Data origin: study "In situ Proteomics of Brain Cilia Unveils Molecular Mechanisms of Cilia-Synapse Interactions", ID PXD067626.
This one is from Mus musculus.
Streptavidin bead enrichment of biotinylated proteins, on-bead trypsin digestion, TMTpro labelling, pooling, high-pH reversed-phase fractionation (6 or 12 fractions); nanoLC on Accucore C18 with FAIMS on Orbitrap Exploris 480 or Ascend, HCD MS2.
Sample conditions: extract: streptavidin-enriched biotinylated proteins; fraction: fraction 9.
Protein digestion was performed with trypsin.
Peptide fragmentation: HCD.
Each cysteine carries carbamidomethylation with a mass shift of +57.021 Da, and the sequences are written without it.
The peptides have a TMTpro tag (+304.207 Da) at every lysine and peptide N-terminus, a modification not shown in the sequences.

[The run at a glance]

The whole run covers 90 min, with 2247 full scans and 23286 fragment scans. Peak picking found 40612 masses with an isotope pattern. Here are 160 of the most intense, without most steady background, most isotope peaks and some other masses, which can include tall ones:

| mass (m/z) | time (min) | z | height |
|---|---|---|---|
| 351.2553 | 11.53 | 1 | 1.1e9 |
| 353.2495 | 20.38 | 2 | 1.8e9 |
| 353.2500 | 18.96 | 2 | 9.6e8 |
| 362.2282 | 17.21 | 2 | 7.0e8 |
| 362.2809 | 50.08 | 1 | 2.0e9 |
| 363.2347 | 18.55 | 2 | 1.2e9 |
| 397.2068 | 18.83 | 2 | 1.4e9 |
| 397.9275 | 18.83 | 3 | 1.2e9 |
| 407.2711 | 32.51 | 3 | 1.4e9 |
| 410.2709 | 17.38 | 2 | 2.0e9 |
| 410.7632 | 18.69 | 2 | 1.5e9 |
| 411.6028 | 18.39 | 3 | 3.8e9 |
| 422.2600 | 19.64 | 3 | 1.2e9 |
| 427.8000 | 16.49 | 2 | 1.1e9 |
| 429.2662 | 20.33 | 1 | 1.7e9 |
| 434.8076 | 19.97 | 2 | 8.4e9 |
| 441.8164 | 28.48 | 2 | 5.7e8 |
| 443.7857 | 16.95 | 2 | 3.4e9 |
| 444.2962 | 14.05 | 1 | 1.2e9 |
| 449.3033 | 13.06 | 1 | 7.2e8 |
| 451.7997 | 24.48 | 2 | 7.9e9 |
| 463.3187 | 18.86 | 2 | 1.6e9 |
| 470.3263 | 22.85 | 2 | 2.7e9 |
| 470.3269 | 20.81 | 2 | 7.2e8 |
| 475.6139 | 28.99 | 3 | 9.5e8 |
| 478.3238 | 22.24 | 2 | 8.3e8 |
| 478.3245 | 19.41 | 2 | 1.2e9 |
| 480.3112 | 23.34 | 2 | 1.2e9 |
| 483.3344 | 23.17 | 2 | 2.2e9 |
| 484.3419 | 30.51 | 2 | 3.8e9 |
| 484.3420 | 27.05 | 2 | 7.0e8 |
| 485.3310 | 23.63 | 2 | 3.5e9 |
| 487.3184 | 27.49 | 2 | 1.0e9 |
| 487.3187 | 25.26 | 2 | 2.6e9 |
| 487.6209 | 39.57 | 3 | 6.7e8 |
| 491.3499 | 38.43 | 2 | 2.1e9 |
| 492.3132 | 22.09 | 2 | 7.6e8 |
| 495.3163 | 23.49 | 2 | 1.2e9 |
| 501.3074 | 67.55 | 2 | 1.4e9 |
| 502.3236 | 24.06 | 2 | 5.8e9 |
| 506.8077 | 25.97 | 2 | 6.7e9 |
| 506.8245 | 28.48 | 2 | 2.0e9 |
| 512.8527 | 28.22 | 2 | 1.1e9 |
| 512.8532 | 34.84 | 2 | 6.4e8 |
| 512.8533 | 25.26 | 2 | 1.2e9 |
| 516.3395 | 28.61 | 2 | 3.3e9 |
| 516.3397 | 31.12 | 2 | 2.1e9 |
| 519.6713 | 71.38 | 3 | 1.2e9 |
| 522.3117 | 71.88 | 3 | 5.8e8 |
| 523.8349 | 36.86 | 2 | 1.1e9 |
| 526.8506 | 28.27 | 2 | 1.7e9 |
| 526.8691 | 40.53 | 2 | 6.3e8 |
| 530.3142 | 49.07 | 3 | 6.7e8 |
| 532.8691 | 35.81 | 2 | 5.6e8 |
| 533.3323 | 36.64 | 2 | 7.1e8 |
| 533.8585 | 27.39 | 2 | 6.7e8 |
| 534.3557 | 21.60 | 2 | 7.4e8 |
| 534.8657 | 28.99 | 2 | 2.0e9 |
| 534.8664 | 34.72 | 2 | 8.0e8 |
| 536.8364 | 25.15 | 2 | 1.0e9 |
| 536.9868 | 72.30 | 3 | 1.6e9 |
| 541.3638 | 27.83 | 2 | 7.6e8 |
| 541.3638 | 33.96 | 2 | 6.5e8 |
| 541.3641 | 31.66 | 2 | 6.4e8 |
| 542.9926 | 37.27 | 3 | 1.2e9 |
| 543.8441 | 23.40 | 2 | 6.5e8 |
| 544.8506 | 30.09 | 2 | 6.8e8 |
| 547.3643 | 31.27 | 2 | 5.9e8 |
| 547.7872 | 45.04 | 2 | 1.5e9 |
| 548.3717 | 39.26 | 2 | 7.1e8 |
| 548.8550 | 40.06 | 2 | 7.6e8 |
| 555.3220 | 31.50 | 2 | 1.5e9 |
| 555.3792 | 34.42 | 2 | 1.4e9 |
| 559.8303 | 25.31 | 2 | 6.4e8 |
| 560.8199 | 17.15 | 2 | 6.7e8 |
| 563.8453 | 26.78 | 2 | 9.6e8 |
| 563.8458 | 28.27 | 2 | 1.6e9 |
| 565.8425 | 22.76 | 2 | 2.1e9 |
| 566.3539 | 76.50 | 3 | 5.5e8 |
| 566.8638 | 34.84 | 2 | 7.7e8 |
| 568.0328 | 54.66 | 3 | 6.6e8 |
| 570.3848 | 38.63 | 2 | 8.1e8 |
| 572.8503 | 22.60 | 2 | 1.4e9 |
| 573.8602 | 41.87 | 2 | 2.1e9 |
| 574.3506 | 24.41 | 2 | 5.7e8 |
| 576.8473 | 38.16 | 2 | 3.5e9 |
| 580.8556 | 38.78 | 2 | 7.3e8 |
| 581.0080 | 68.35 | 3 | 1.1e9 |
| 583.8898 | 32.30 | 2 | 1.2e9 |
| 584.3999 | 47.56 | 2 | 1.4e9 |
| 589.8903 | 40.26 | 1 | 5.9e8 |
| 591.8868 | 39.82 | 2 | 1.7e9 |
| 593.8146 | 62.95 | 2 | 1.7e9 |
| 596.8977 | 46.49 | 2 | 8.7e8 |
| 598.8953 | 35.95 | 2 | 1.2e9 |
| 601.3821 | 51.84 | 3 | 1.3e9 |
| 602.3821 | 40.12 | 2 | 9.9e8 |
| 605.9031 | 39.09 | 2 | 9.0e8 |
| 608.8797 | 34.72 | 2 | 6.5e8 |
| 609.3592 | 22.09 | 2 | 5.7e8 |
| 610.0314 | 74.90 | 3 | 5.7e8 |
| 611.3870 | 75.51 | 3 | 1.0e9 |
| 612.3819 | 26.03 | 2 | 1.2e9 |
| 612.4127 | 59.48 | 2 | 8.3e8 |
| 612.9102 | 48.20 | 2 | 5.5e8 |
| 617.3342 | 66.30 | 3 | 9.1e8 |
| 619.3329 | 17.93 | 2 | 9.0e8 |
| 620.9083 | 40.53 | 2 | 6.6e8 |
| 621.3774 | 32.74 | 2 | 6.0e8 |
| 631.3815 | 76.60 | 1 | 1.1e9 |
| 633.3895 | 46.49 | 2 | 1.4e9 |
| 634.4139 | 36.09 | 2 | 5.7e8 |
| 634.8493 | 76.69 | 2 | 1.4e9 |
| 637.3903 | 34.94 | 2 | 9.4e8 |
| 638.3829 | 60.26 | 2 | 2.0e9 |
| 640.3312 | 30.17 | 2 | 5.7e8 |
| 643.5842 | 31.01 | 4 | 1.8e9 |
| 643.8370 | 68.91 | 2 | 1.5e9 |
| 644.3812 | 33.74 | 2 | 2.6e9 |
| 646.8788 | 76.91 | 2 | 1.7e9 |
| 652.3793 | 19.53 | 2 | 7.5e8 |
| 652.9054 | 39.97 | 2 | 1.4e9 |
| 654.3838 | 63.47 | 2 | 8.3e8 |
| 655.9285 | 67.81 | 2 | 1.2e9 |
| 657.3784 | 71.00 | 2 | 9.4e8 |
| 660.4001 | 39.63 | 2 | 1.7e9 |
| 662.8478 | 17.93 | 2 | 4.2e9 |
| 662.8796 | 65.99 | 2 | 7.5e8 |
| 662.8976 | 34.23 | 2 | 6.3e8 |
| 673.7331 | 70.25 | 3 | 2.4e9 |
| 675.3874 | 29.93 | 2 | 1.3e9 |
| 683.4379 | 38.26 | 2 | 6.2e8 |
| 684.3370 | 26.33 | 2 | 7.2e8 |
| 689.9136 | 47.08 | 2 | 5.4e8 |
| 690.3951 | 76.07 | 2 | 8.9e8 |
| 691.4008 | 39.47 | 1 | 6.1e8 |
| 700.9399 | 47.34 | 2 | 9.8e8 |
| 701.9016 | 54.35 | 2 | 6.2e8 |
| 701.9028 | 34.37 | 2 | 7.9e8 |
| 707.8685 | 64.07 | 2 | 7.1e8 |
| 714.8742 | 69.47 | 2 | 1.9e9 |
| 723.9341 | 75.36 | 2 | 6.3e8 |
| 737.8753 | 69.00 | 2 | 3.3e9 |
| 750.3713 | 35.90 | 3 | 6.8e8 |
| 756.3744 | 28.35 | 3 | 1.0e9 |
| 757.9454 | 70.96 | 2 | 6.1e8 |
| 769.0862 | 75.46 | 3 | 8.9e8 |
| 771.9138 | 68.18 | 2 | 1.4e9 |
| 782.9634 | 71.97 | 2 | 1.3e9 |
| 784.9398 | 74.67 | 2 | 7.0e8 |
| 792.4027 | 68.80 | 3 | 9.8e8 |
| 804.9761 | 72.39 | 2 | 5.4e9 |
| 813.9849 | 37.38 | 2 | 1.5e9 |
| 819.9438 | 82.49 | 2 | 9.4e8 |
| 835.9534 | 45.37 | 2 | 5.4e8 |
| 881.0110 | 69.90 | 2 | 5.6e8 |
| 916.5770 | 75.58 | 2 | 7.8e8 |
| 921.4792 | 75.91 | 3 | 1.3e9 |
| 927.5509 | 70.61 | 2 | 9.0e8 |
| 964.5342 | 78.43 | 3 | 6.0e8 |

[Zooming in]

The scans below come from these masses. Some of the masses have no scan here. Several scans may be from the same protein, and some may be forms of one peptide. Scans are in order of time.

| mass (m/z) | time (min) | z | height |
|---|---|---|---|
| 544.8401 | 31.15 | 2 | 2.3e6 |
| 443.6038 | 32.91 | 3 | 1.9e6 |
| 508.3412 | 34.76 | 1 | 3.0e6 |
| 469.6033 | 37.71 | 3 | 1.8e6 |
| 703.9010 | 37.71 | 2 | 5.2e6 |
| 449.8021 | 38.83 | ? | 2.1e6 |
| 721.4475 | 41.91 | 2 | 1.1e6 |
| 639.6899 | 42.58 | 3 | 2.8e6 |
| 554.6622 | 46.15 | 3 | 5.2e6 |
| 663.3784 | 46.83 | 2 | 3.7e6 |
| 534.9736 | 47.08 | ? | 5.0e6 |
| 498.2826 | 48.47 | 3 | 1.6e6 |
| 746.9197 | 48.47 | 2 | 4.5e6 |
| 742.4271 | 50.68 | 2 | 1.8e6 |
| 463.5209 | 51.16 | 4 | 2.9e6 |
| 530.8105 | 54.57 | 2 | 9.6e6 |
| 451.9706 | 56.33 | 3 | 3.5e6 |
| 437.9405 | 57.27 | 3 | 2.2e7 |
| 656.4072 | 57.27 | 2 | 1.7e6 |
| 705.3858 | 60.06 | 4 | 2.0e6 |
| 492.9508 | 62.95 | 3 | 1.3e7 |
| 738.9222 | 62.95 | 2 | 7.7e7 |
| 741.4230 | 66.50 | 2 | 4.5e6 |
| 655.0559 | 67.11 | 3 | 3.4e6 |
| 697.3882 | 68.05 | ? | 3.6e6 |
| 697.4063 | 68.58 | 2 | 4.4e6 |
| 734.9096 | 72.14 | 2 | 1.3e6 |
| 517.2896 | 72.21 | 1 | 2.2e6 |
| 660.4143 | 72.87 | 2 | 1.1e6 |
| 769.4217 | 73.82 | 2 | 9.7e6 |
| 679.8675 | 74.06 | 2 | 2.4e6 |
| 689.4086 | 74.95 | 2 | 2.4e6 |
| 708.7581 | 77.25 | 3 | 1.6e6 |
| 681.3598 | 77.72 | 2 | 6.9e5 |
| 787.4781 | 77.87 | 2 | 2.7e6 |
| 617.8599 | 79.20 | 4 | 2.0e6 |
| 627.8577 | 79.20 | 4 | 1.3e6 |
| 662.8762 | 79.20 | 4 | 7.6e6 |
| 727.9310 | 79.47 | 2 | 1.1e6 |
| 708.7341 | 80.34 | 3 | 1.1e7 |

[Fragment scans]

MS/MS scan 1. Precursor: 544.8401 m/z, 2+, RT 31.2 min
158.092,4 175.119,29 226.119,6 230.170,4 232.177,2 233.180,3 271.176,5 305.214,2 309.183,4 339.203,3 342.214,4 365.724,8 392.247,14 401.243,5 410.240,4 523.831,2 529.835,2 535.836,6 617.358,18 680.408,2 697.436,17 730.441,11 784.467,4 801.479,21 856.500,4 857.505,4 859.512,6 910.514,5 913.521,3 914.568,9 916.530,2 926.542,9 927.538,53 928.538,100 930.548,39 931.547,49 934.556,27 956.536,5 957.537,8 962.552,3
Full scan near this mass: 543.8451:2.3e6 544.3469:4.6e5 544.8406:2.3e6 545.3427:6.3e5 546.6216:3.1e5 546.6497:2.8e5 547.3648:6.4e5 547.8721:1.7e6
Identified fragments: 175.119: y1 +R, 697.436: y6, 392.247: b1 +S, 617.358: b3 +PQ, 730.441: b4 +L, 801.479: b5 +A, 914.568: b6 +L, 158.092: y1-NH3, 271.176: y2-NH3, 342.214: y3-NH3, 680.408: y6-NH3, 535.836: p-H2O²⁺, 339.203: PQL internal, 410.240: PQLA internal, 305.214: whole tag
Proposed peptide: SPQLALR
Confidence: near certain, 98%
Lower-ranked matches: none in contention

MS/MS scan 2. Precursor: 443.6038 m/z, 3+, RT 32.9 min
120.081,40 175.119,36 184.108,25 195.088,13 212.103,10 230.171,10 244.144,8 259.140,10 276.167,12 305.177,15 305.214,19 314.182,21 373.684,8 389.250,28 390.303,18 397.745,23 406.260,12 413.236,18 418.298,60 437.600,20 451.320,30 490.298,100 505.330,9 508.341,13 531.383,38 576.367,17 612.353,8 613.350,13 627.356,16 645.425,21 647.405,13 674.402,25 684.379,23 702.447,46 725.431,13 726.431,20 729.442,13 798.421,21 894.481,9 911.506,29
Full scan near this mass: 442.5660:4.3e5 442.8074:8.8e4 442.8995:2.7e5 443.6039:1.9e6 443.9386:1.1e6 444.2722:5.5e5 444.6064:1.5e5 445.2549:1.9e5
Identified fragments: 175.119: y1 +R, 276.167: y2 +T, 389.250: y3 +L, 490.298: y4 +T, 627.356: y5 +H, 314.182: y5²⁺, 684.379: y6 +G, 798.421: y7 +N, 911.506: y8 +L, 418.298: b1 +I, 531.383: b2 +L, 645.425: b3 +N, 702.447: b4 +G, 259.140: y2-NH3, 305.177: y5-H2O²⁺, 894.481: y8-NH3, 390.303: a1, 437.600: p-H2O³⁺, 195.088: GH internal, 305.214: whole tag
Proposed peptide: ILNGHTLTR
Confidence: near certain, 99%
Lower-ranked matches: none in contention

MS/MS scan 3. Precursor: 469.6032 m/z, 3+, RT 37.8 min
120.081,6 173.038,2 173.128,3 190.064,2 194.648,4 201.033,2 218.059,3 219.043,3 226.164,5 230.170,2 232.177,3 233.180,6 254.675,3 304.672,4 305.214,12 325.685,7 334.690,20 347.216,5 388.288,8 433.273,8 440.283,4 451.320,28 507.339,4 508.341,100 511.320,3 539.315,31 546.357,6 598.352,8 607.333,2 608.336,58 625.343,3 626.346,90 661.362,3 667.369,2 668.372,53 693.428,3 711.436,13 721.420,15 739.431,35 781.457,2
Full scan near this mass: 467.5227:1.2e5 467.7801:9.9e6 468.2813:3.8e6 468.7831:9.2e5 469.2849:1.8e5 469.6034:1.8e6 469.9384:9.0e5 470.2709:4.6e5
Identified fragments: 451.320: y1 +K, 226.164: y1²⁺, 508.341: y2 +G, 254.675: y2²⁺, 668.372: y3 +C, 334.690: y3²⁺, 781.457: y4 +L, 539.315: b2 +YA, 626.346: b3 +S, 739.431: b4 +L, 608.336: b3-H2O, 721.420: b4-H2O, 440.283: a1, 511.320: a2, 598.352: a3, 711.436: a4, 190.064: CG-CO internal, 218.059: CG internal, 305.214: whole tag
Proposed peptide: YASLCGK
Confidence: very likely, 95%
Lower-ranked matches: none in contention

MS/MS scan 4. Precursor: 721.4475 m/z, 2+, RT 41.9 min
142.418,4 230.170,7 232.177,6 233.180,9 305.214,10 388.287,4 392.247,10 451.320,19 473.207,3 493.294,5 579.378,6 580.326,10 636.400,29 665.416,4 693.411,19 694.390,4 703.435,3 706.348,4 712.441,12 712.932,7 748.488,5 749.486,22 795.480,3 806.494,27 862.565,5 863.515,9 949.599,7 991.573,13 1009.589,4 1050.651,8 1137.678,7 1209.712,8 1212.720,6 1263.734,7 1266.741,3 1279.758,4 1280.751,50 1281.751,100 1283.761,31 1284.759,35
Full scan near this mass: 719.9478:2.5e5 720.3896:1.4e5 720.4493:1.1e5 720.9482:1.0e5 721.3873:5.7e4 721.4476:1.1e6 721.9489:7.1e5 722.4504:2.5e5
Identified fragments: 451.320: y1 +K, 579.378: y2 +Q, 636.400: y3 +G, 749.486: y4 +L, 862.565: y5 +L, 949.599: y6 +S, 1050.651: y7 +T, 392.247: b1 +S, 493.294: b2 +T, 580.326: b3 +S, 693.411: b4 +L, 806.494: b5 +L, 863.515: b6 +G, 991.573: b7 +Q, 665.416: a4, 712.441: p-H2O²⁺, 712.932: p-NH3²⁺, 305.214: whole tag
Proposed peptide: STSLLGQK
Confidence: near certain, 99%
Lower-ranked matches: none in contention

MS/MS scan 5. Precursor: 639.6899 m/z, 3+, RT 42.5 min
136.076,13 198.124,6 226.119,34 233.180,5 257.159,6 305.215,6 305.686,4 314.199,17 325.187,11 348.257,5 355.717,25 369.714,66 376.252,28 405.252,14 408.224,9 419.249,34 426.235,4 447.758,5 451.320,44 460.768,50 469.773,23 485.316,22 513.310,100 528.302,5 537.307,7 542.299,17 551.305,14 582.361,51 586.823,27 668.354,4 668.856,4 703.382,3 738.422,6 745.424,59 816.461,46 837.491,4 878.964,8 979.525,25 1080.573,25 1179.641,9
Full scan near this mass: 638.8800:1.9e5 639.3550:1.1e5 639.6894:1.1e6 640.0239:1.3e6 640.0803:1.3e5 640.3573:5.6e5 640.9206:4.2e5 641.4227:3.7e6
Identified fragments: 451.320: y1 +K, 582.361: y2 +M, 745.424: y3 +Y, 816.461: y4 +A, 979.525: y5 +Y, 1080.573: y6 +T, 1179.641: y7 +V, 376.252: b1 +A, 513.310: b2 +H, 257.159: b2²⁺, 305.686: b3²⁺ +P, 738.422: b4 +Q, 369.714: b4²⁺, 837.491: b5 +V, 419.249: b5²⁺, 469.773: b6²⁺ +T, 551.305: b7²⁺ +Y, 586.823: b8²⁺ +A, 668.354: b9²⁺ +Y, 460.768: b6-H2O²⁺, 542.299: b7-H2O²⁺, 348.257: a1, 485.316: a2, 198.124: PQ-CO internal, 226.119: PQ internal, 325.187: PQV internal, 426.235: PQVT internal, 136.076: imm. Y, 305.215: whole tag, 668.856: b9²⁺ iso1
Proposed peptide: AHPQVTYAYMK
Confidence: near certain, 99%
Lower-ranked matches: none in contention

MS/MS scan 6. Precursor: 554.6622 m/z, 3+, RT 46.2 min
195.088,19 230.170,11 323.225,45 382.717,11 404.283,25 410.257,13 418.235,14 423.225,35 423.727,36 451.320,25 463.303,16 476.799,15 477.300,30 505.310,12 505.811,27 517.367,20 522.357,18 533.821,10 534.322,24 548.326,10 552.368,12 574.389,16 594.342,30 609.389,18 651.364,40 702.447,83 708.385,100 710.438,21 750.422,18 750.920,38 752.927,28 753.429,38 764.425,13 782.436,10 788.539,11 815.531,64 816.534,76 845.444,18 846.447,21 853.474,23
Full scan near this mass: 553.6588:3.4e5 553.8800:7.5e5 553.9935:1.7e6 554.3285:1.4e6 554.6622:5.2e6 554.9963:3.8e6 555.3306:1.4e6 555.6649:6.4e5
Identified fragments: 451.320: y1 +K, 522.357: y2 +A, 609.389: y3 +S, 710.438: y4 +T, 477.300: b2 +AT, 782.436: b5 +FGT, 853.474: b6 +A, 764.425: b5-H2O
Proposed peptide: ATFGTAVTSAK
Confidence: very likely, 90%
Lower-ranked matches: none in contention

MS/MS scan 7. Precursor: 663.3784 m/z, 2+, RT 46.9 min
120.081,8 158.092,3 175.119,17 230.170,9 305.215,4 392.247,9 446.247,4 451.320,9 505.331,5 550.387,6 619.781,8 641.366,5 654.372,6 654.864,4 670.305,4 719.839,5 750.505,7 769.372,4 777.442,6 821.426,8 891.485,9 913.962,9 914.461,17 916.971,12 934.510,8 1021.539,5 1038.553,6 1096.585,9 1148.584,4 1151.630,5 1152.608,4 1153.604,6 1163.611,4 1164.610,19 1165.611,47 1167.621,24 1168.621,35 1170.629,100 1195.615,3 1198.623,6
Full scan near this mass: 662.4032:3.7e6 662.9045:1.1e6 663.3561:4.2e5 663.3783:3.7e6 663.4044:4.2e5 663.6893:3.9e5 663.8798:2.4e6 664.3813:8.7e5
Identified fragments: 175.119: y1 +R, 821.426: y7, 934.510: y8 +I, 392.247: b1 +S, 505.331: b2 +I, 777.442: b5 +GTN, 891.485: b6 +N, 1038.553: b7 +F, 1151.630: b8 +L, 158.092: y1-NH3, 654.372: p-H2O²⁺, 654.864: p-NH3²⁺, 120.081: imm. F, 305.215: whole tag
Proposed peptide: SIGTNNFLR
Confidence: near certain, 99%
Lower-ranked matches: none in contention

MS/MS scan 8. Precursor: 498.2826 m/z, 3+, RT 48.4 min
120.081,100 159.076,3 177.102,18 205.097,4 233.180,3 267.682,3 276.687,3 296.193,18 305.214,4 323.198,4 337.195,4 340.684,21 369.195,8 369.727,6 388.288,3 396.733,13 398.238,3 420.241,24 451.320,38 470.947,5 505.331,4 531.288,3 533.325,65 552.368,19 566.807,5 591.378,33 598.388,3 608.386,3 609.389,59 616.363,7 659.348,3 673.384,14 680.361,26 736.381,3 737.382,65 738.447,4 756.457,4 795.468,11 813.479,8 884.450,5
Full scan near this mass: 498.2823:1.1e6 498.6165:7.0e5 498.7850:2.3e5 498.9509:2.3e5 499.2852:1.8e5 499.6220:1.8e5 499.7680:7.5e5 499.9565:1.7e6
Identified fragments: 451.320: y1 +K, 552.368: y2 +T, 276.687: y2²⁺, 609.389: y3 +G, 756.457: y4 +F, 813.479: y5 +G, 420.241: b1 +D, 533.325: b2 +L, 680.361: b3 +M[+15.9949], 737.382: b4 +G, 884.450: b5 +F, 267.682: y2-H2O²⁺, 591.378: y3-H2O, 296.193: y3-H2O²⁺, 738.447: y4-H2O, 369.727: y4-H2O²⁺, 795.468: y5-H2O, 398.238: y5-H2O²⁺, 616.363: b3-CH4SO, 673.384: b4-CH4SO, 505.331: a2, 159.076: GT internal, 177.102: GF-CO internal, 205.097: GF internal, 120.081: imm. F, 305.214: whole tag
Proposed peptide: DLM[+15.9949]GFGTK
Confidence: near certain, 99%
Lower-ranked matches: none in contention

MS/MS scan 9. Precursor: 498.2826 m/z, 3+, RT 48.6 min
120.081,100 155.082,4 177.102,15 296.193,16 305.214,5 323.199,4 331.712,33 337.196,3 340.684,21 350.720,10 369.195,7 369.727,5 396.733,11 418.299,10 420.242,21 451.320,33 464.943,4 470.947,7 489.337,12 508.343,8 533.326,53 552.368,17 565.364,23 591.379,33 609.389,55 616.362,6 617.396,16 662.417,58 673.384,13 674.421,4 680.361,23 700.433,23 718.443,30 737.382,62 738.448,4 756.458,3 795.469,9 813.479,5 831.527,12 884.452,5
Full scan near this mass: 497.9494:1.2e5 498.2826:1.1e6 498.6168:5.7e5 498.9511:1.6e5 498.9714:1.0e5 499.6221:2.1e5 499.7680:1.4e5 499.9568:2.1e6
The same precursor as scan 8 and at about the same time. The peaks in common include that scan's b3, b4, b5, y1, y2, y3, y4 and y5.
Identified fragments: 451.320: y1 +K, 552.368: y2 +T, 609.389: y3 +G, 756.458: y4 +F, 813.479: y5 +G, 420.242: b1 +D, 533.326: b2 +L, 680.361: b3 +M[+15.9949], 737.382: b4 +G, 884.452: b5 +F, 591.379: y3-H2O, 296.193: y3-H2O²⁺, 738.448: y4-H2O, 369.727: y4-H2O²⁺, 795.469: y5-H2O, 616.362: b3-CH4SO, 673.384: b4-CH4SO, 120.081: imm. F, 305.214: whole tag
Proposed peptide: DLM[+15.9949]GFGTK
Confidence: near certain, 99%
Lower-ranked matches: none in contention

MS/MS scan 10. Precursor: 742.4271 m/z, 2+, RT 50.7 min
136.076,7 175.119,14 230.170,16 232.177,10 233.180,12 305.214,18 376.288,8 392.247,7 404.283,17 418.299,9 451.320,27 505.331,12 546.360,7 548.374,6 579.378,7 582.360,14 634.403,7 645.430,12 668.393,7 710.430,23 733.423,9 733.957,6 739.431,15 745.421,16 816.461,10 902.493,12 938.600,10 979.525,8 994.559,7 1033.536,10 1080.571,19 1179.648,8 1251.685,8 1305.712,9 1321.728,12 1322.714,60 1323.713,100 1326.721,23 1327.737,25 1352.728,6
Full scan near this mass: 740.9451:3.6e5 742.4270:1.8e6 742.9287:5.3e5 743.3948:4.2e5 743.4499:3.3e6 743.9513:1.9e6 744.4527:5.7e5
Against scan 5, this peptide measures about 433.21 Da lighter. Shared peaks include scan 5's y1, y2, y3, y4, y5 and y6. Moved by the same mass: scan 5's b5 to 404.283 (b1 here).
Identified fragments: 451.320: y1 +K, 582.360: y2 +M, 745.421: y3 +Y, 816.461: y4 +A, 979.525: y5 +Y, 1080.571: y6 +T, 404.283: b1 +V, 505.331: b2 +T, 668.393: b3 +Y, 739.431: b4 +A, 902.493: b5 +Y, 1033.536: b6 +M, 376.288: a1, 733.423: p-H2O²⁺, 136.076: imm. Y, 305.214: whole tag
Proposed peptide: VTYAYMK
Confidence: near certain, 99%
Lower-ranked matches: none in contention

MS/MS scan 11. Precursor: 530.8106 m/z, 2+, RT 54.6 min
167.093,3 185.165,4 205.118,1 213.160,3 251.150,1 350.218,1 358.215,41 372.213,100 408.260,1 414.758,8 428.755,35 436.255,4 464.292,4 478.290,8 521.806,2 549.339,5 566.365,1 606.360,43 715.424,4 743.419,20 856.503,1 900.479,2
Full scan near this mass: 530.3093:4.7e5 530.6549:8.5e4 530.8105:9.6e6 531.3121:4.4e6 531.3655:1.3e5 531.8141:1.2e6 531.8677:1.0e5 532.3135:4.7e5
Identified fragments: 205.118: y2 +VS, 436.255: b1 +M, 549.339: b2 +L, 606.360: b3 +G, 743.419: b4 +H, 372.213: b4²⁺, 856.503: b5 +L, 428.755: b5²⁺, 478.290: b6²⁺ +V, 408.260: a1, 715.424: a4, 521.806: p-H2O²⁺, 185.165: LV-CO internal, 213.160: LV internal, 251.150: HL internal, 350.218: HLV internal
Proposed peptide: MLGHLVS
Confidence: near certain, 99%
Lower-ranked matches: none in contention

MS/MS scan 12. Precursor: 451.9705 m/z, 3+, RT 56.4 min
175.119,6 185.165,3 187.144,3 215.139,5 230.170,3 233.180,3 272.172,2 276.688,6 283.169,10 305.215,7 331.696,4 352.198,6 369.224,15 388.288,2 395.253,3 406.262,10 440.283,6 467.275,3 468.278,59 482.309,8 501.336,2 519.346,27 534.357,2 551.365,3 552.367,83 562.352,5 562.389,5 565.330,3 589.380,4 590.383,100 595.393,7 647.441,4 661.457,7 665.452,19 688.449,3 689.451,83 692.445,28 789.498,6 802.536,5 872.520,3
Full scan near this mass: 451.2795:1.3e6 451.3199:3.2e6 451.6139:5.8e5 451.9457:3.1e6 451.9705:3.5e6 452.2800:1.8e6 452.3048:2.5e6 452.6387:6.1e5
Identified fragments: 552.367: y2 +TK, 276.688: y2²⁺, 665.452: y3 +I, 406.262: b1 +T, 519.346: b2 +L, 590.383: b3 +A, 689.451: b4 +V, 802.536: b5 +I, 534.357: y2-H2O, 647.441: y3-H2O, 501.336: b2-H2O, 562.389: a3, 661.457: a4, 187.144: IT-CO internal, 215.139: IT internal, 305.215: whole tag
Proposed peptide: TLAVITK
Confidence: very likely, 90%
Lower-ranked matches: none in contention
Further peaks fit a co-eluting peptide: YPPPLIPPR, charge 3, m/z 451.95; its peaks: 175.119: y1, 272.172: y2, 369.224: y3, 482.309: y4, 565.330: b2, 595.393: y5, 692.445: y6, 789.498: y7, 872.520: b5

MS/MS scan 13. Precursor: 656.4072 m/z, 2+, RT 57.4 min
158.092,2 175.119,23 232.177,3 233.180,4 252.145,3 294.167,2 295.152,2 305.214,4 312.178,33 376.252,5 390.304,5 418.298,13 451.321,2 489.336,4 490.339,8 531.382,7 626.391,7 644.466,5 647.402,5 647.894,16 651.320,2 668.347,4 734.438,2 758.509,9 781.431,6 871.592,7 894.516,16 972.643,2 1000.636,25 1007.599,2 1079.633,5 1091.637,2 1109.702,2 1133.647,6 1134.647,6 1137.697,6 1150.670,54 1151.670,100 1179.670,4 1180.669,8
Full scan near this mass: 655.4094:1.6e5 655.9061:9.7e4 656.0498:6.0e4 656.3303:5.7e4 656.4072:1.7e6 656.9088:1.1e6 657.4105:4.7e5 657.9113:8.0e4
Identified fragments: 175.119: y1 +R, 312.178: y2 +H, 668.347: y5 +NIE, 781.431: y6 +L, 894.516: y7 +L, 418.298: b1 +I, 531.382: b2 +L, 644.466: b3 +L, 758.509: b4 +N, 871.592: b5 +I, 1000.636: b6 +E, 1137.697: b7 +H, 158.092: y1-NH3, 294.167: y2-H2O, 295.152: y2-NH3, 651.320: y5-NH3, 390.304: a1, 972.643: a6, 1109.702: a7, 647.402: p-H2O²⁺, 647.894: p-NH3²⁺, 305.214: whole tag
Proposed peptide: ILLNIEHR
Confidence: near certain, 99%
Lower-ranked matches: none in contention

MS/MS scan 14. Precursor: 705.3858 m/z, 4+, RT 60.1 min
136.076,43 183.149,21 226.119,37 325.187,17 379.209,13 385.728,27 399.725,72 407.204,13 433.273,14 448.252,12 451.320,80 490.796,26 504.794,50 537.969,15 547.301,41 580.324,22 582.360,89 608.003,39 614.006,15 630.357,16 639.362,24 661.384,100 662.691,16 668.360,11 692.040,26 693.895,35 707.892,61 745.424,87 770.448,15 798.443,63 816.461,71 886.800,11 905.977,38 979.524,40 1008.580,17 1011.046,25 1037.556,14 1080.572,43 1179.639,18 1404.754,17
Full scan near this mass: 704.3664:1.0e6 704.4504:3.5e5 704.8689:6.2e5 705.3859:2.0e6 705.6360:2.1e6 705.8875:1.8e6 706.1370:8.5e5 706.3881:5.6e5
Against scan 5, this peptide measures about 901.47 Da heavier. Shared peaks include scan 5's y1, y2, y3, y4, y5, y6 and y7. Moved by the same mass, divided by the ion's charge: scan 5's b2²⁺ to 707.892 (b10²⁺ here), b8²⁺ to 1037.556 (b16²⁺ here).
Identified fragments: 451.320: y1 +K, 582.360: y2 +M, 745.424: y3 +Y, 816.461: y4 +A, 979.524: y5 +Y, 1080.572: y6 +T, 1179.639: y7 +V, 1404.754: y9 +PQ, 905.977: y13²⁺, 1011.046: y15²⁺ +PL, 433.273: b1 +Q, 661.384: b3 +LD, 798.443: b4 +H, 399.725: b4²⁺, 448.252: b5²⁺ +P, 1008.580: b6 +L, 504.794: b6²⁺, 639.362: b9²⁺ +PTA, 707.892: b10²⁺ +H, 547.301: b12³⁺ +PQ, 580.324: b13³⁺ +V, 614.006: b14³⁺ +T, 668.360: b15³⁺ +Y, 1037.556: b16²⁺ +A, 692.040: b16³⁺, 630.357: b9-H2O²⁺, 770.448: a4, 226.119: PQ internal, 325.187: PQV internal, 407.204: PTAH internal, 136.076: imm. Y
Proposed peptide: QLDHPLPTAHPQVTYAYMK
Confidence: near certain, 99%
Lower-ranked matches: none in contention

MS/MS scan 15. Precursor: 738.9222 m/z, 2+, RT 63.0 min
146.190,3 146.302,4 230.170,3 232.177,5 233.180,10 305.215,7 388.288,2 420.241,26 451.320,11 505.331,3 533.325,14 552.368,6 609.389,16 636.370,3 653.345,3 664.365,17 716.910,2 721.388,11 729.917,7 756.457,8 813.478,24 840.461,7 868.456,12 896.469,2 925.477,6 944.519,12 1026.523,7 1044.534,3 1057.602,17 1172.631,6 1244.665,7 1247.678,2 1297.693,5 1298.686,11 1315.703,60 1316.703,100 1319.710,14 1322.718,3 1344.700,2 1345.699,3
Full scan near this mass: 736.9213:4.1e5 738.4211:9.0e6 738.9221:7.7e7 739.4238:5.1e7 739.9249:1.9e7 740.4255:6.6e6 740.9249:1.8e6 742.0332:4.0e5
Relative to scan 8, the neutral mass is about 16.00 Da lighter. The peaks in common include scan 8's b1, b2, y1, y2, y3, y4 and y5. Moved by the same mass: scan 8's b3 to 664.365, b4 to 721.388, b5 to 868.456.
Identified fragments: 451.320: y1 +K, 552.368: y2 +T, 609.389: y3 +G, 756.457: y4 +F, 813.478: y5 +G, 944.519: y6 +M, 1057.602: y7 +L, 420.241: b1 +D, 533.325: b2 +L, 664.365: b3 +M, 721.388: b4 +G, 868.456: b5 +F, 925.477: b6 +G, 1026.523: b7 +T, 505.331: a2, 636.370: a3, 840.461: a5, 729.917: p-H2O²⁺, 305.215: whole tag
Proposed peptide: DLMGFGTK
Confidence: near certain, 99%
Lower-ranked matches: none in contention

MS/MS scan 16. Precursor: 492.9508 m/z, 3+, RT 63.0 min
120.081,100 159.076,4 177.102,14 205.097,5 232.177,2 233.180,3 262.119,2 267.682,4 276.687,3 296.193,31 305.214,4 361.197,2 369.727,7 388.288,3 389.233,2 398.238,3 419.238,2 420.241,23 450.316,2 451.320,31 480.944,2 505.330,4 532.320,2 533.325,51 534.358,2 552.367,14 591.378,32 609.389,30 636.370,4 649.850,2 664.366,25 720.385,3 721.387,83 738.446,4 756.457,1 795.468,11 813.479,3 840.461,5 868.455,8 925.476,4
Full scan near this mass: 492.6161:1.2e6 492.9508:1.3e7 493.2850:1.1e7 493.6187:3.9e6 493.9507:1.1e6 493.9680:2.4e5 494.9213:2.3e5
Same neutral mass as scan 15, at another charge and at about the same time. The peaks in common include that scan's b4, b5, b6, y1, y2, y3, y4 and y5.
Identified fragments: 451.320: y1 +K, 552.367: y2 +T, 276.687: y2²⁺, 609.389: y3 +G, 756.457: y4 +F, 813.479: y5 +G, 420.241: b1 +D, 533.325: b2 +L, 664.366: b3 +M, 721.387: b4 +G, 868.455: b5 +F, 925.476: b6 +G, 534.358: y2-H2O, 267.682: y2-H2O²⁺, 591.378: y3-H2O, 296.193: y3-H2O²⁺, 738.446: y4-H2O, 369.727: y4-H2O²⁺, 795.468: y5-H2O, 398.238: y5-H2O²⁺, 505.330: a2, 636.370: a3, 840.461: a5, 159.076: GT internal, 177.102: GF-CO internal, 205.097: GF internal, 262.119: GFG internal, 120.081: imm. F, 305.214: whole tag
Proposed peptide: DLMGFGTK
Confidence: near certain, 99%
Lower-ranked matches: none in contention

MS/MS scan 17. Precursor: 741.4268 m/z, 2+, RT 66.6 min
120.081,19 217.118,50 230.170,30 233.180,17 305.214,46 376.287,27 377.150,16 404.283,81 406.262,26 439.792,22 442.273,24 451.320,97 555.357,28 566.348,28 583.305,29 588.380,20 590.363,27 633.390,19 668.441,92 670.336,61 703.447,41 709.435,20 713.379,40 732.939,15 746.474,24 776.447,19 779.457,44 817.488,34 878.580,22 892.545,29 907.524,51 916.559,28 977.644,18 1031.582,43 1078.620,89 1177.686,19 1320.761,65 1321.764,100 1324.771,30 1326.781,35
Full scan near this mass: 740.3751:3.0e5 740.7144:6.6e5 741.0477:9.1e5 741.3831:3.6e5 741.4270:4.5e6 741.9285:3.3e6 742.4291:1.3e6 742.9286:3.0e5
Identified fragments: 217.118: y2 +PT, 377.150: y3 +C, 442.273: b1 +H, 555.357: b2 +L, 668.441: b3 +L, 878.580: b5 +PL, 439.792: b5²⁺, 977.644: b6 +V, 305.214: whole tag
Proposed peptide: HLLPLVQCPT
Confidence: near certain, 99%
Lower-ranked matches: none in contention

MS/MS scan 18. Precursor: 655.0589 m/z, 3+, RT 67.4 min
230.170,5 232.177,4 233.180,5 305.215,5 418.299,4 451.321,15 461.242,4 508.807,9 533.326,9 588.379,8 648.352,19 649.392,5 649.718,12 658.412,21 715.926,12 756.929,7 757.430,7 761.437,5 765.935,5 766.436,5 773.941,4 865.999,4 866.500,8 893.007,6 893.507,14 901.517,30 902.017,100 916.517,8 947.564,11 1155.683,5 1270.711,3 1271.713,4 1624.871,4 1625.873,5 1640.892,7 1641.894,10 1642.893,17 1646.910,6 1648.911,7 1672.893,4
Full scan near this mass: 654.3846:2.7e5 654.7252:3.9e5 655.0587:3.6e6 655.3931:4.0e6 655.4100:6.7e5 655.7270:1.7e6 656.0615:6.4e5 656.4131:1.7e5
Identified fragments: 451.321: y1 +K, 588.379: y2 +H, 947.564: y5 +PYV, 658.412: y8²⁺ +LVR, 715.926: y9²⁺ +D, 418.299: b1 +L, 533.326: b2 +D, 648.352: b3 +D, 761.437: b4 +L, 508.807: b6²⁺ +VR, 756.929: b10²⁺, 305.215: whole tag, 757.430: b10²⁺ iso1
Proposed peptide: LDDLVRPYVHK
Confidence: near certain, 99%
Lower-ranked matches: none in contention

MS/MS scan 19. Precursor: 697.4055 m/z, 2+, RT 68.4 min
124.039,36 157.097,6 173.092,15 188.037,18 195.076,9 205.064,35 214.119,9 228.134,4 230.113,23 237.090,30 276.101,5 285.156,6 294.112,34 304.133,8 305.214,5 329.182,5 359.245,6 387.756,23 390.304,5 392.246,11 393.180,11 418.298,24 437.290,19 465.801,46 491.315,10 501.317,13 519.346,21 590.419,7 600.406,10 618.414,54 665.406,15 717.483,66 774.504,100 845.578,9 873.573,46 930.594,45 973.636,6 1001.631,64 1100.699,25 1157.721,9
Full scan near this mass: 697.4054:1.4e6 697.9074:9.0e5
Identified fragments: 237.090: y2 +M[+15.9949]A, 294.112: y3 +G, 393.180: y4 +V, 418.298: b1 +I, 519.346: b2 +T, 618.414: b3 +V, 717.483: b4 +V, 774.504: b5 +G, 873.573: b6 +V, 930.594: b7 +G, 1001.631: b8 +A, 1100.699: b9 +V, 1157.721: b10 +G, 173.092: y2-CH4SO, 230.113: y3-CH4SO, 276.101: y3-H2O, 329.182: y4-CH4SO, 600.406: b3-H2O, 390.304: a1, 590.419: a3, 845.578: a6, 973.636: a8, 665.406: p-CH4SO²⁺, 157.097: VG internal, 205.064: GM[+15.9949] internal, 214.119: GVG internal, 228.134: VGA internal, 285.156: GVGA internal, 304.133: VGM[+15.9949] internal, 305.214: whole tag
Proposed peptide: ITVVGVGAVGM[+15.9949]A
Confidence: near certain, 99%
Lower-ranked matches: none in contention

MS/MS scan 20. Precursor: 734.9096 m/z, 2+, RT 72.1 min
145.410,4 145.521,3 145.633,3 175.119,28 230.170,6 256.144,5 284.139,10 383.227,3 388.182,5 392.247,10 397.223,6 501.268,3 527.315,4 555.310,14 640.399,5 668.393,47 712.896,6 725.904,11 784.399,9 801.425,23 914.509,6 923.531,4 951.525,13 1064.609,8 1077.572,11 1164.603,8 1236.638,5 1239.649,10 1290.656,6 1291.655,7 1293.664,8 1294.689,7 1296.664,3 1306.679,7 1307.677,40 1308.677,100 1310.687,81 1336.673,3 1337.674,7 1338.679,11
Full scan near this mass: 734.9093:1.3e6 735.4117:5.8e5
Identified fragments: 175.119: y1 +R, 801.425: y6, 914.509: y7 +L, 1077.572: y8 +Y, 392.247: b1 +S, 555.310: b2 +Y, 668.393: b3 +L, 951.525: b5 +PW, 1064.609: b6 +L, 1294.689: b8 +TE, 388.182: y3-NH3, 501.268: y4-NH3, 784.399: y6-NH3, 527.315: a2, 640.399: a3, 923.531: a5, 725.904: p-H2O²⁺, 397.223: LPW internal
Proposed peptide: SYLPWLTER
Confidence: near certain, 99%
Lower-ranked matches: none in contention

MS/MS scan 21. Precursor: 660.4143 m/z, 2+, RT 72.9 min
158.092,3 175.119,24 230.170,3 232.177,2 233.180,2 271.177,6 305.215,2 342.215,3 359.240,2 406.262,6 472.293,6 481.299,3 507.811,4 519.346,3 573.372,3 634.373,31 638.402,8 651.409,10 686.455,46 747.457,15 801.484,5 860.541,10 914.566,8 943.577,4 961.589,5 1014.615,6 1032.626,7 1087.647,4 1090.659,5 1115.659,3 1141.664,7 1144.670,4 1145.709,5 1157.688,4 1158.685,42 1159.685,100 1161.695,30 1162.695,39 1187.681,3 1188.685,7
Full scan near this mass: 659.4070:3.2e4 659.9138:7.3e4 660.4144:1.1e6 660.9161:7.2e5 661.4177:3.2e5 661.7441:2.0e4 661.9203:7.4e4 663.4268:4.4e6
Identified fragments: 175.119: y1 +R, 359.240: y3 +AI, 573.372: y5 +LT, 686.455: y6 +I, 801.484: y7 +D, 914.566: y8 +I, 406.262: b1 +T, 519.346: b2 +I, 634.373: b3 +D, 747.457: b4 +I, 860.541: b5 +L, 961.589: b6 +T, 1032.626: b7 +A, 1145.709: b8 +I, 158.092: y1-NH3, 271.177: y2-NH3, 342.215: y3-NH3, 943.577: b6-H2O, 1014.615: b7-H2O, 651.409: p-H2O²⁺, 305.215: whole tag
Proposed peptide: TIDILTAIR
Confidence: near certain, 99%
Lower-ranked matches: none in contention

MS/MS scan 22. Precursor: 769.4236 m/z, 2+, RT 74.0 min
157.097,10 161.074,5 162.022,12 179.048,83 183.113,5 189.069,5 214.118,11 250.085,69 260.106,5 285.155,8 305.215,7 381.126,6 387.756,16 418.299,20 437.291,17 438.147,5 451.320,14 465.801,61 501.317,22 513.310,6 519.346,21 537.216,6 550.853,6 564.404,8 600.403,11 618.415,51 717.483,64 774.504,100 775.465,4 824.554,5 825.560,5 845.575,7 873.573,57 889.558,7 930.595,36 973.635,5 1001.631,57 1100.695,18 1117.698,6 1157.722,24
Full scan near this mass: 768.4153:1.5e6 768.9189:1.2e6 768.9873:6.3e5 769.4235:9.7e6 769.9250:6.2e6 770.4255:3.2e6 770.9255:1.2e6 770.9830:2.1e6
Against scan 19, this peptide measures about 144.04 Da heavier. The peaks in common include that scan's b3, b4, b5, b6, b7, b8, b9 and b10. Shifted by that mass: that scan's y2 to 381.126 (y3 here), y3 to 438.147 (y4 here), y4 to 537.216 (y5 here).
Identified fragments: 179.048: y1 +C, 250.085: y2 +A, 381.126: y3 +M, 438.147: y4 +G, 537.216: y5 +V, 418.299: b1 +I, 519.346: b2 +T, 618.415: b3 +V, 717.483: b4 +V, 774.504: b5 +G, 873.573: b6 +V, 930.595: b7 +G, 1001.631: b8 +A, 1100.695: b9 +V, 1157.722: b10 +G, 600.403: b3-H2O, 845.575: a6, 973.635: a8, 157.097: VG internal, 161.074: GM-CO internal, 189.069: GM internal, 214.118: GVG internal, 260.106: GMA internal, 285.155: GVGA internal, 305.215: whole tag
Proposed peptide: ITVVGVGAVGMAC
Confidence: near certain, 99%
Lower-ranked matches: none in contention

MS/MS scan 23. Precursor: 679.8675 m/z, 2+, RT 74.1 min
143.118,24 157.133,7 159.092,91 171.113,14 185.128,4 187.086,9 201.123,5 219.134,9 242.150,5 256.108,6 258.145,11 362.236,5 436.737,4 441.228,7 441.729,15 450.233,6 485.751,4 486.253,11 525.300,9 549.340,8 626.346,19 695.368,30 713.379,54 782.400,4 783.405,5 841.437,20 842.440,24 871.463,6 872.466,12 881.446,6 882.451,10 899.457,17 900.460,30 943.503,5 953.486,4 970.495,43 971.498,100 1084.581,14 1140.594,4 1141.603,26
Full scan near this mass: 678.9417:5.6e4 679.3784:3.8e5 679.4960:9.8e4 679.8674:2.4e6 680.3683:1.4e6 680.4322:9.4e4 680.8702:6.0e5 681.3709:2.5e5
Identified fragments: 219.134: y2 +LS, 362.236: b1 +G, 525.300: b2 +Y, 626.346: b3 +T, 713.379: b4 +S, 899.457: b5 +W, 970.495: b6 +A, 1140.594: b8 +IG, 201.123: y2-H2O, 258.145: y3-H2O, 695.368: b4-H2O, 881.446: b5-H2O, 871.463: a5, 143.118: IG-CO internal, 157.133: AI-CO internal, 171.113: IG internal, 185.128: AI internal, 242.150: AIG internal, 159.092: imm. W
Proposed peptide: GYTSWAIGLS
Confidence: near certain, 99%
Lower-ranked matches: none in contention

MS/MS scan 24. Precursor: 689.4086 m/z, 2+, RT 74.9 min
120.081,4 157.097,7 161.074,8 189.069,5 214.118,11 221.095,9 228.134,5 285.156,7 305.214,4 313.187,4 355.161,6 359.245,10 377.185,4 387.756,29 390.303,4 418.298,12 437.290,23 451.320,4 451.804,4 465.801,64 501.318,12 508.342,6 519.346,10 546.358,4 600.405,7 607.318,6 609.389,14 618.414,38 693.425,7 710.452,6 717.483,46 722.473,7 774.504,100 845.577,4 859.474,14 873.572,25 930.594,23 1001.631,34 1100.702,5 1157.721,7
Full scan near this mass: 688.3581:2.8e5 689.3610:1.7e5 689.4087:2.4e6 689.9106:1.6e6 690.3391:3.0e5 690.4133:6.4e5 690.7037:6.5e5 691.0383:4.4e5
Relative to scan 19, the neutral mass is about 15.99 Da lighter. The peaks in common include scan 19's b3, b4, b5, b6, b7, b8, b9 and b10. Moved by the same mass: that scan's y2 to 221.095, y4 to 377.185.
Identified fragments: 221.095: y2 +MA, 377.185: y4 +VG, 859.474: y10, 418.298: b1 +I, 519.346: b2 +T, 618.414: b3 +V, 717.483: b4 +V, 774.504: b5 +G, 873.572: b6 +V, 930.594: b7 +G, 1001.631: b8 +A, 1100.702: b9 +V, 1157.721: b10 +G, 600.405: b3-H2O, 390.303: a1, 845.577: a6, 157.097: VG internal, 161.074: GM-CO internal, 189.069: GM internal, 214.118: GVG internal, 228.134: VGA internal, 285.156: GVGA internal, 313.187: VGVG internal, 305.214: whole tag
Proposed peptide: ITVVGVGAVGMA
Confidence: near certain, 99%
Lower-ranked matches: none in contention

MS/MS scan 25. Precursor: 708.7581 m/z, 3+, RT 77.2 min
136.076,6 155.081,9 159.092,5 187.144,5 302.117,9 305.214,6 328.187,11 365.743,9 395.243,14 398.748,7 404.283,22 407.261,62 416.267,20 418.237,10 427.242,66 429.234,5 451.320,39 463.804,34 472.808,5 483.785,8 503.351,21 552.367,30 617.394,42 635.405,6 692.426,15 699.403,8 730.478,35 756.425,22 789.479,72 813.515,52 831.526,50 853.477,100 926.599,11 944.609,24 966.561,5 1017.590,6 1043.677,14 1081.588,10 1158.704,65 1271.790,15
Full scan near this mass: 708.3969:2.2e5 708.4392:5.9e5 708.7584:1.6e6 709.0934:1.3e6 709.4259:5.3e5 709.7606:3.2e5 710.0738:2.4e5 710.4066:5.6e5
Identified fragments: 451.320: y1 +K, 552.367: y2 +T, 699.403: y3 +M[+15.9949], 756.425: y4 +G, 853.477: y5 +P, 427.242: y5²⁺, 966.561: y6 +L, 483.785: y6²⁺, 1081.588: y7 +D, 404.283: b1 +V, 503.351: b2 +V, 617.394: b3 +N, 730.478: b4 +L, 831.526: b5 +T, 944.609: b6 +L, 1043.677: b7 +V, 1158.704: b8 +D, 1271.790: b9 +L, 635.405: y3-CH4SO, 692.426: y4-CH4SO, 789.479: y5-CH4SO, 395.243: y5-CH4SO²⁺, 418.237: y5-H2O²⁺, 1017.590: y7-CH4SO, 813.515: b5-H2O, 926.599: b6-H2O, 155.081: PG internal, 302.117: PGM[+15.9949] internal, 328.187: LVD internal, 429.234: TLVD internal, 305.214: whole tag
Proposed peptide: VVNLTLVDLPGM[+15.9949]TK
Confidence: near certain, 99%
Lower-ranked matches: none in contention

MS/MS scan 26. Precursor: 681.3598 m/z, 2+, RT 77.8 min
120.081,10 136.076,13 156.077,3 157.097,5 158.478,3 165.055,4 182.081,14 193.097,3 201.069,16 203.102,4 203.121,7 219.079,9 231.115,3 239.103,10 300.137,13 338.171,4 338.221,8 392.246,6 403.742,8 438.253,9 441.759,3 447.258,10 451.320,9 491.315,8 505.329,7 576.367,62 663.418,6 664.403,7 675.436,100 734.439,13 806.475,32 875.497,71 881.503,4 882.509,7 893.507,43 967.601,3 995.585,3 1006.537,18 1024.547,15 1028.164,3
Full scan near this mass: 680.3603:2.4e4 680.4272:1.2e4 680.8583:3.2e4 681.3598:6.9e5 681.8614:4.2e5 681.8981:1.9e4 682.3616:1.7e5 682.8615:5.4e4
Identified fragments: 182.081: y1 +Y, 239.103: y2 +G, 338.171: y3 +V, 392.246: b1 +S, 505.329: b2 +L, 576.367: b3 +A, 675.436: b4 +V, 806.475: b5 +M, 893.507: b6 +S, 1024.547: b7 +M, 875.497: b6-H2O, 1006.537: b7-H2O, 157.097: VG internal, 201.069: MS-H2O internal, 203.121: VM-CO internal, 219.079: MS internal, 231.115: VM internal, 136.076: imm. Y
Proposed peptide: SLAVMSMVGY
Confidence: near certain, 99%
Lower-ranked matches: none in contention

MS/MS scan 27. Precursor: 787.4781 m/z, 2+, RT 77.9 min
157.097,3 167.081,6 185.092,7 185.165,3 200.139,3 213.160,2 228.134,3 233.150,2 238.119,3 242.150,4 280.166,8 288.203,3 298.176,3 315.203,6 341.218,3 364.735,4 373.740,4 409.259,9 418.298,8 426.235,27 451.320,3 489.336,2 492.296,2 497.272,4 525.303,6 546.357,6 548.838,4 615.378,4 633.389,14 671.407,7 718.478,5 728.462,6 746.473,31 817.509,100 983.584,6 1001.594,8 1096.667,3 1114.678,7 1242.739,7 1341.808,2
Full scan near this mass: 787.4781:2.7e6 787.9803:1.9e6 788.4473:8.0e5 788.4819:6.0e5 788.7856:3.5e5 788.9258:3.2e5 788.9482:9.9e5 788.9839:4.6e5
Identified fragments: 233.150: y2 +IT, 418.298: b1 +I, 546.357: b2 +Q, 633.389: b3 +S, 746.473: b4 +I, 817.509: b5 +A, 1001.594: b7 +PS, 1114.678: b8 +L, 1242.739: b9 +Q, 1341.808: b10 +V, 615.378: b3-H2O, 728.462: b4-H2O, 983.584: b7-H2O, 1096.667: b8-H2O, 718.478: a4, 157.097: PS-CO internal, 167.081: PS-H2O internal, 185.092: PS internal, 185.165: VI-CO internal, 200.139: QV-CO internal, 213.160: VI internal, 228.134: QV internal, 242.150: LQ internal, 280.166: PSL-H2O internal, 298.176: PSL internal, 341.218: LQV internal, 426.235: PSLQ internal, 525.303: PSLQV internal
Proposed peptide: IQSIAPSLQVIT
Confidence: near certain, 99%
Lower-ranked matches: none in contention

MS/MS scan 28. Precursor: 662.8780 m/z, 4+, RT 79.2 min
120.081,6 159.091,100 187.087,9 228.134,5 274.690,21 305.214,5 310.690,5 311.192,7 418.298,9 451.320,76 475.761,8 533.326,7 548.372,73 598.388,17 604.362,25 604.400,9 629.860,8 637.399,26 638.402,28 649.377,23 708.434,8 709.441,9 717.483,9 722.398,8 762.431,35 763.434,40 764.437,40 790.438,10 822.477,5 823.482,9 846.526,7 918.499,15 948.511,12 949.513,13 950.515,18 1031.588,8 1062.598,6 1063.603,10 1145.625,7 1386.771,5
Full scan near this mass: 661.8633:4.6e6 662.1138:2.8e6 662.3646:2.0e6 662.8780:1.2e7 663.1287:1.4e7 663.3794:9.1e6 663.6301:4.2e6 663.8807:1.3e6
Identified fragments: 451.320: y1 +K, 548.372: y2 +P, 274.690: y2²⁺, 418.298: b1 +L, 604.362: b3 +GE, 790.438: b4 +W, 918.499: b5 +Q, 1031.588: b6 +L, 1145.625: b7 +N, 1386.771: b9 +LQ, 228.134: LN internal, 159.091: imm. W, 305.214: whole tag
Proposed peptide: LGEWQLNLQGINESTIPK
Confidence: near certain, 99%
Lower-ranked matches: none in contention

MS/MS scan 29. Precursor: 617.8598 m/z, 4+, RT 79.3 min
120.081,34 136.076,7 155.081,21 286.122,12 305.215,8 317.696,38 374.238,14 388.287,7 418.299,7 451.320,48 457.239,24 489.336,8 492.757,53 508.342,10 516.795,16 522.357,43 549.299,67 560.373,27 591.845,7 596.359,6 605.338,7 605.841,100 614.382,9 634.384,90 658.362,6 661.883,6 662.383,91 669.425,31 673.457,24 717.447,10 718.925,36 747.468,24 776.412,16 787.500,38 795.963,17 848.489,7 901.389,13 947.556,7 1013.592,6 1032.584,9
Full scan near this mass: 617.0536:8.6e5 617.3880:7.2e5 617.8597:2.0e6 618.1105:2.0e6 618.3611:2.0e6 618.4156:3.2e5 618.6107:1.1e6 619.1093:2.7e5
Identified fragments: 451.320: y1 +K, 508.342: y2 +G, 634.384: y4 +GS[-18.0106], 317.696: y4²⁺, 747.468: y5 +L, 374.238: y5²⁺, 1032.584: y8 +PGM, 516.795: y8²⁺, 776.412: b5, 457.239: b6²⁺ +H, 492.757: b7²⁺ +A, 549.299: b8²⁺ +I, 605.841: b9²⁺ +L, 662.383: b10²⁺ +L, 718.925: b11²⁺ +L, 795.963: b13²⁺ +PG, 155.081: PG internal, 286.122: PGM internal, 305.215: whole tag
Proposed peptide: VGEGEHAILLLPGMLGS[-18.0106]GK
Confidence: very likely, 90%
Lower-ranked matches: none in contention

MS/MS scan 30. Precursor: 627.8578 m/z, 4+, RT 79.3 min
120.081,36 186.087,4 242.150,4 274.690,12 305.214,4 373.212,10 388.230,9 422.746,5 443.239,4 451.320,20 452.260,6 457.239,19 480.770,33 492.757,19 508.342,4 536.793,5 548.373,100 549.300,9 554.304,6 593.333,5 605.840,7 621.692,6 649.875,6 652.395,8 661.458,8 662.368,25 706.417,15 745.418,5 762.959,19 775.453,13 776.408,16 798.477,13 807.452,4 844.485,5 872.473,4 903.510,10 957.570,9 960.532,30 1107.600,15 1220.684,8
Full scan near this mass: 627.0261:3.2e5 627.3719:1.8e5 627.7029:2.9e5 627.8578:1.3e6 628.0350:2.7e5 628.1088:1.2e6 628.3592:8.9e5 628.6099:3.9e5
Identified fragments: no assignments
Proposed peptide: unknown

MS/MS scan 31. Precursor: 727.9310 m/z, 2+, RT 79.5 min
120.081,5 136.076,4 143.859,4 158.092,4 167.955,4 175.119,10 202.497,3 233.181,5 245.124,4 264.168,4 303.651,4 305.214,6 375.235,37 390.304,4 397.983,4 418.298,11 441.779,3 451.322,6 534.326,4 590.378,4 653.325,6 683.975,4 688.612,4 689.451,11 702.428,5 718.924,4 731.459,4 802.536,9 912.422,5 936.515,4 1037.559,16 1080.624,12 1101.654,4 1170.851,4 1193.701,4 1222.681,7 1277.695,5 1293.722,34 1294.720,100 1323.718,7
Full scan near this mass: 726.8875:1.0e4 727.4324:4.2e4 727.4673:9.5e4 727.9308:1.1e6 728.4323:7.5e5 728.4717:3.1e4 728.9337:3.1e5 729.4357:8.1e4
Identified fragments: 175.119: y1 +R, 375.235: y3 +LS, 653.325: y5 +YD, 936.515: y8 +AVL, 1037.559: y9 +T, 418.298: b1 +L, 590.378: b3 +TA, 689.451: b4 +V, 802.536: b5 +L, 1080.624: b7 +YD, 1193.701: b8 +L, 158.092: y1-NH3, 245.124: y2-NH3, 390.304: a1, 718.924: p-H2O²⁺, 136.076: imm. Y, 305.214: whole tag
Proposed peptide: LTAVLYDLSR
Confidence: near certain, 99%
Lower-ranked matches: none in contention

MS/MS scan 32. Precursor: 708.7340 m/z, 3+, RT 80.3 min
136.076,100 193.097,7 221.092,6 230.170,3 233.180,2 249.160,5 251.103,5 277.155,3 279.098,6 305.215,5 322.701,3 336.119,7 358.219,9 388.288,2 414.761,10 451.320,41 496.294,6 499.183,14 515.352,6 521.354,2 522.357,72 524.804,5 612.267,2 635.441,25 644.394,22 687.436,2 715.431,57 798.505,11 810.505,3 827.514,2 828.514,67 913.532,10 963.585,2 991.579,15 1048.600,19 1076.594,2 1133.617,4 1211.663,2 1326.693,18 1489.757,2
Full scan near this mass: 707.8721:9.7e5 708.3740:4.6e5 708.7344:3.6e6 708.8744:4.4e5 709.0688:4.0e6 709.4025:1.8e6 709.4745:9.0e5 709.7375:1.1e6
Identified fragments: 451.320: y1 +K, 522.357: y2 +A, 635.441: y3 +L, 798.505: y4 +Y, 913.532: y5 +D, 1076.594: y6 +Y, 1133.617: y7 +G, 515.352: b2 +PL, 644.394: b3 +E, 715.431: b4 +A, 828.514: b5 +L, 991.579: b6 +Y, 1048.600: b7 +G, 1211.663: b8 +Y, 1326.693: b9 +D, 1489.757: b10 +Y, 810.505: b5-H2O, 687.436: a4, 963.585: a6, 193.097: YG-CO internal, 221.092: YG internal, 249.160: LY-CO internal, 251.103: YD-CO internal, 277.155: LY internal, 279.098: YD internal, 336.119: GYD internal, 499.183: YGYD internal, 136.076: imm. Y, 305.215: whole tag
Proposed peptide: PLEALYGYDYLAK
Confidence: near certain, 99%
Lower-ranked matches: none in contention

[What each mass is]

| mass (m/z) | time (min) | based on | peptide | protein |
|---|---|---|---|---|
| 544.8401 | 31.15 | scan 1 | SPQLALR | Ubxn6 |
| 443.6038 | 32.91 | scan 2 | ILNGHTLTR | Letm1 |
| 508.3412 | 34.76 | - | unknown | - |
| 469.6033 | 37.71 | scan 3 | YASLCGK | Mtor |
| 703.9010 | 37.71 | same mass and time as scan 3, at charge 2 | YASLCGK | Mtor |
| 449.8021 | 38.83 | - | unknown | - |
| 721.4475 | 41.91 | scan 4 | STSLLGQK | Sf3b1 |
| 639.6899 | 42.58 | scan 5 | AHPQVTYAYMK | Mtor |
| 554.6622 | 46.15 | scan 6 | ATFGTAVTSAK | Bphl |
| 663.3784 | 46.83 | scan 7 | SIGTNNFLR | Letm1 |
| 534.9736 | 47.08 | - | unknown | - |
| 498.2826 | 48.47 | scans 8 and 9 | DLM[+15.9949]GFGTK | Mtor |
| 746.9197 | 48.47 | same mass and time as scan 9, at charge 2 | DLM[+15.9949]GFGTK | Mtor |
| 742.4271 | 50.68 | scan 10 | VTYAYMK | Mtor |
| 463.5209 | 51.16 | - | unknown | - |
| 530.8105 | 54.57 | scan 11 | MLGHLVS | Mtor |
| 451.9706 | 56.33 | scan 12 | TLAVITK | Dnm1l |
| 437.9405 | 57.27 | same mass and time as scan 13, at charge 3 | ILLNIEHR | Mtor |
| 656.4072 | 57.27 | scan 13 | ILLNIEHR | Mtor |
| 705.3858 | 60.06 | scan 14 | QLDHPLPTAHPQVTYAYMK | Mtor |
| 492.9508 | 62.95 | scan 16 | DLMGFGTK | Mtor |
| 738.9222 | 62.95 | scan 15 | DLMGFGTK | Mtor |
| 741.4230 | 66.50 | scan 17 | HLLPLVQCPT | Bphl |
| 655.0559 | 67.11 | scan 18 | LDDLVRPYVHK | Sf3b1 |
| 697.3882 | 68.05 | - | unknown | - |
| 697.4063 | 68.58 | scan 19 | ITVVGVGAVGM[+15.9949]A | Ldha |
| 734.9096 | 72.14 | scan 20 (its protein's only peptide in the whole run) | SYLPWLTER | Dao (rests on one peptide) |
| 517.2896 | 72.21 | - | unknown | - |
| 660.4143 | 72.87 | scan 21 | TIDILTAIR | Dnm1l |
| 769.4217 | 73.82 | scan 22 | ITVVGVGAVGMAC | Ldha |
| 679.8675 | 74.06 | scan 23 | GYTSWAIGLS | Ldha (or a close relative) |
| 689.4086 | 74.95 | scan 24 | ITVVGVGAVGMA | Ldha |
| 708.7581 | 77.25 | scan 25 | VVNLTLVDLPGM[+15.9949]TK | Dnm1l |
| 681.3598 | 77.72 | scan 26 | SLAVMSMVGY | Mtor |
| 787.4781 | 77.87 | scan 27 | IQSIAPSLQVIT | Mtor |
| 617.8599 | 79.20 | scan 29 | VGEGEHAILLLPGMLGS[-18.0106]GK | Bphl |
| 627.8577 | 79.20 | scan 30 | unknown | - |
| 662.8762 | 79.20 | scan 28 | LGEWQLNLQGINESTIPK | Mtor |
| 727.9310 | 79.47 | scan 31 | LTAVLYDLSR | Mtor |
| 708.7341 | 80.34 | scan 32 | PLEALYGYDYLAK | Bphl |

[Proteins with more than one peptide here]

- Scans 2 and 7: 2 peptides of Mitochondrial proton/calcium exchanger protein (Letm1, Q9Z2I0). These scans cover residues 184-192 and 336-344 of its 738 residues.
- Scans 3, 5, 8, 9, 10, 11, 13, 14, 15, 16, 26, 27, 28 and 31: 11 peptides of Serine/threonine-protein kinase mTOR (Mtor, Q9JLN9). These scans cover residues 302-309, 517-526, 756-762, 1656-1662, 1684-1702, 1754-1771, 2153-2164, 2259-2266 and 2323-2332 of its 2549 residues.
- Scans 4 and 18: 2 peptides of Splicing factor 3B subunit 1 (Sf3b1, Q99NB9). These scans cover residues 73-80 and 563-573 of its 1304 residues.
- Scans 6, 17, 29 and 32: 4 peptides of Serine hydrolase BPHL (Bphl, Q8R164). These scans cover residues 33-43, 56-74, 192-204 and 227-236 of its 291 residues.
- Scans 12, 21 and 25: 3 peptides of Dynamin-1-like protein (Dnm1l, Q8K1M6). These scans cover residues 139-152, 210-216 and 389-397 of its 736 residues.
- Scans 19, 22, 23 and 24: 3 peptides of L-lactate dehydrogenase A chain (Ldha, P06151). These scans cover residues 23-35 and 246-255 of its 332 residues. 1 of the peptides could also come from a close relative.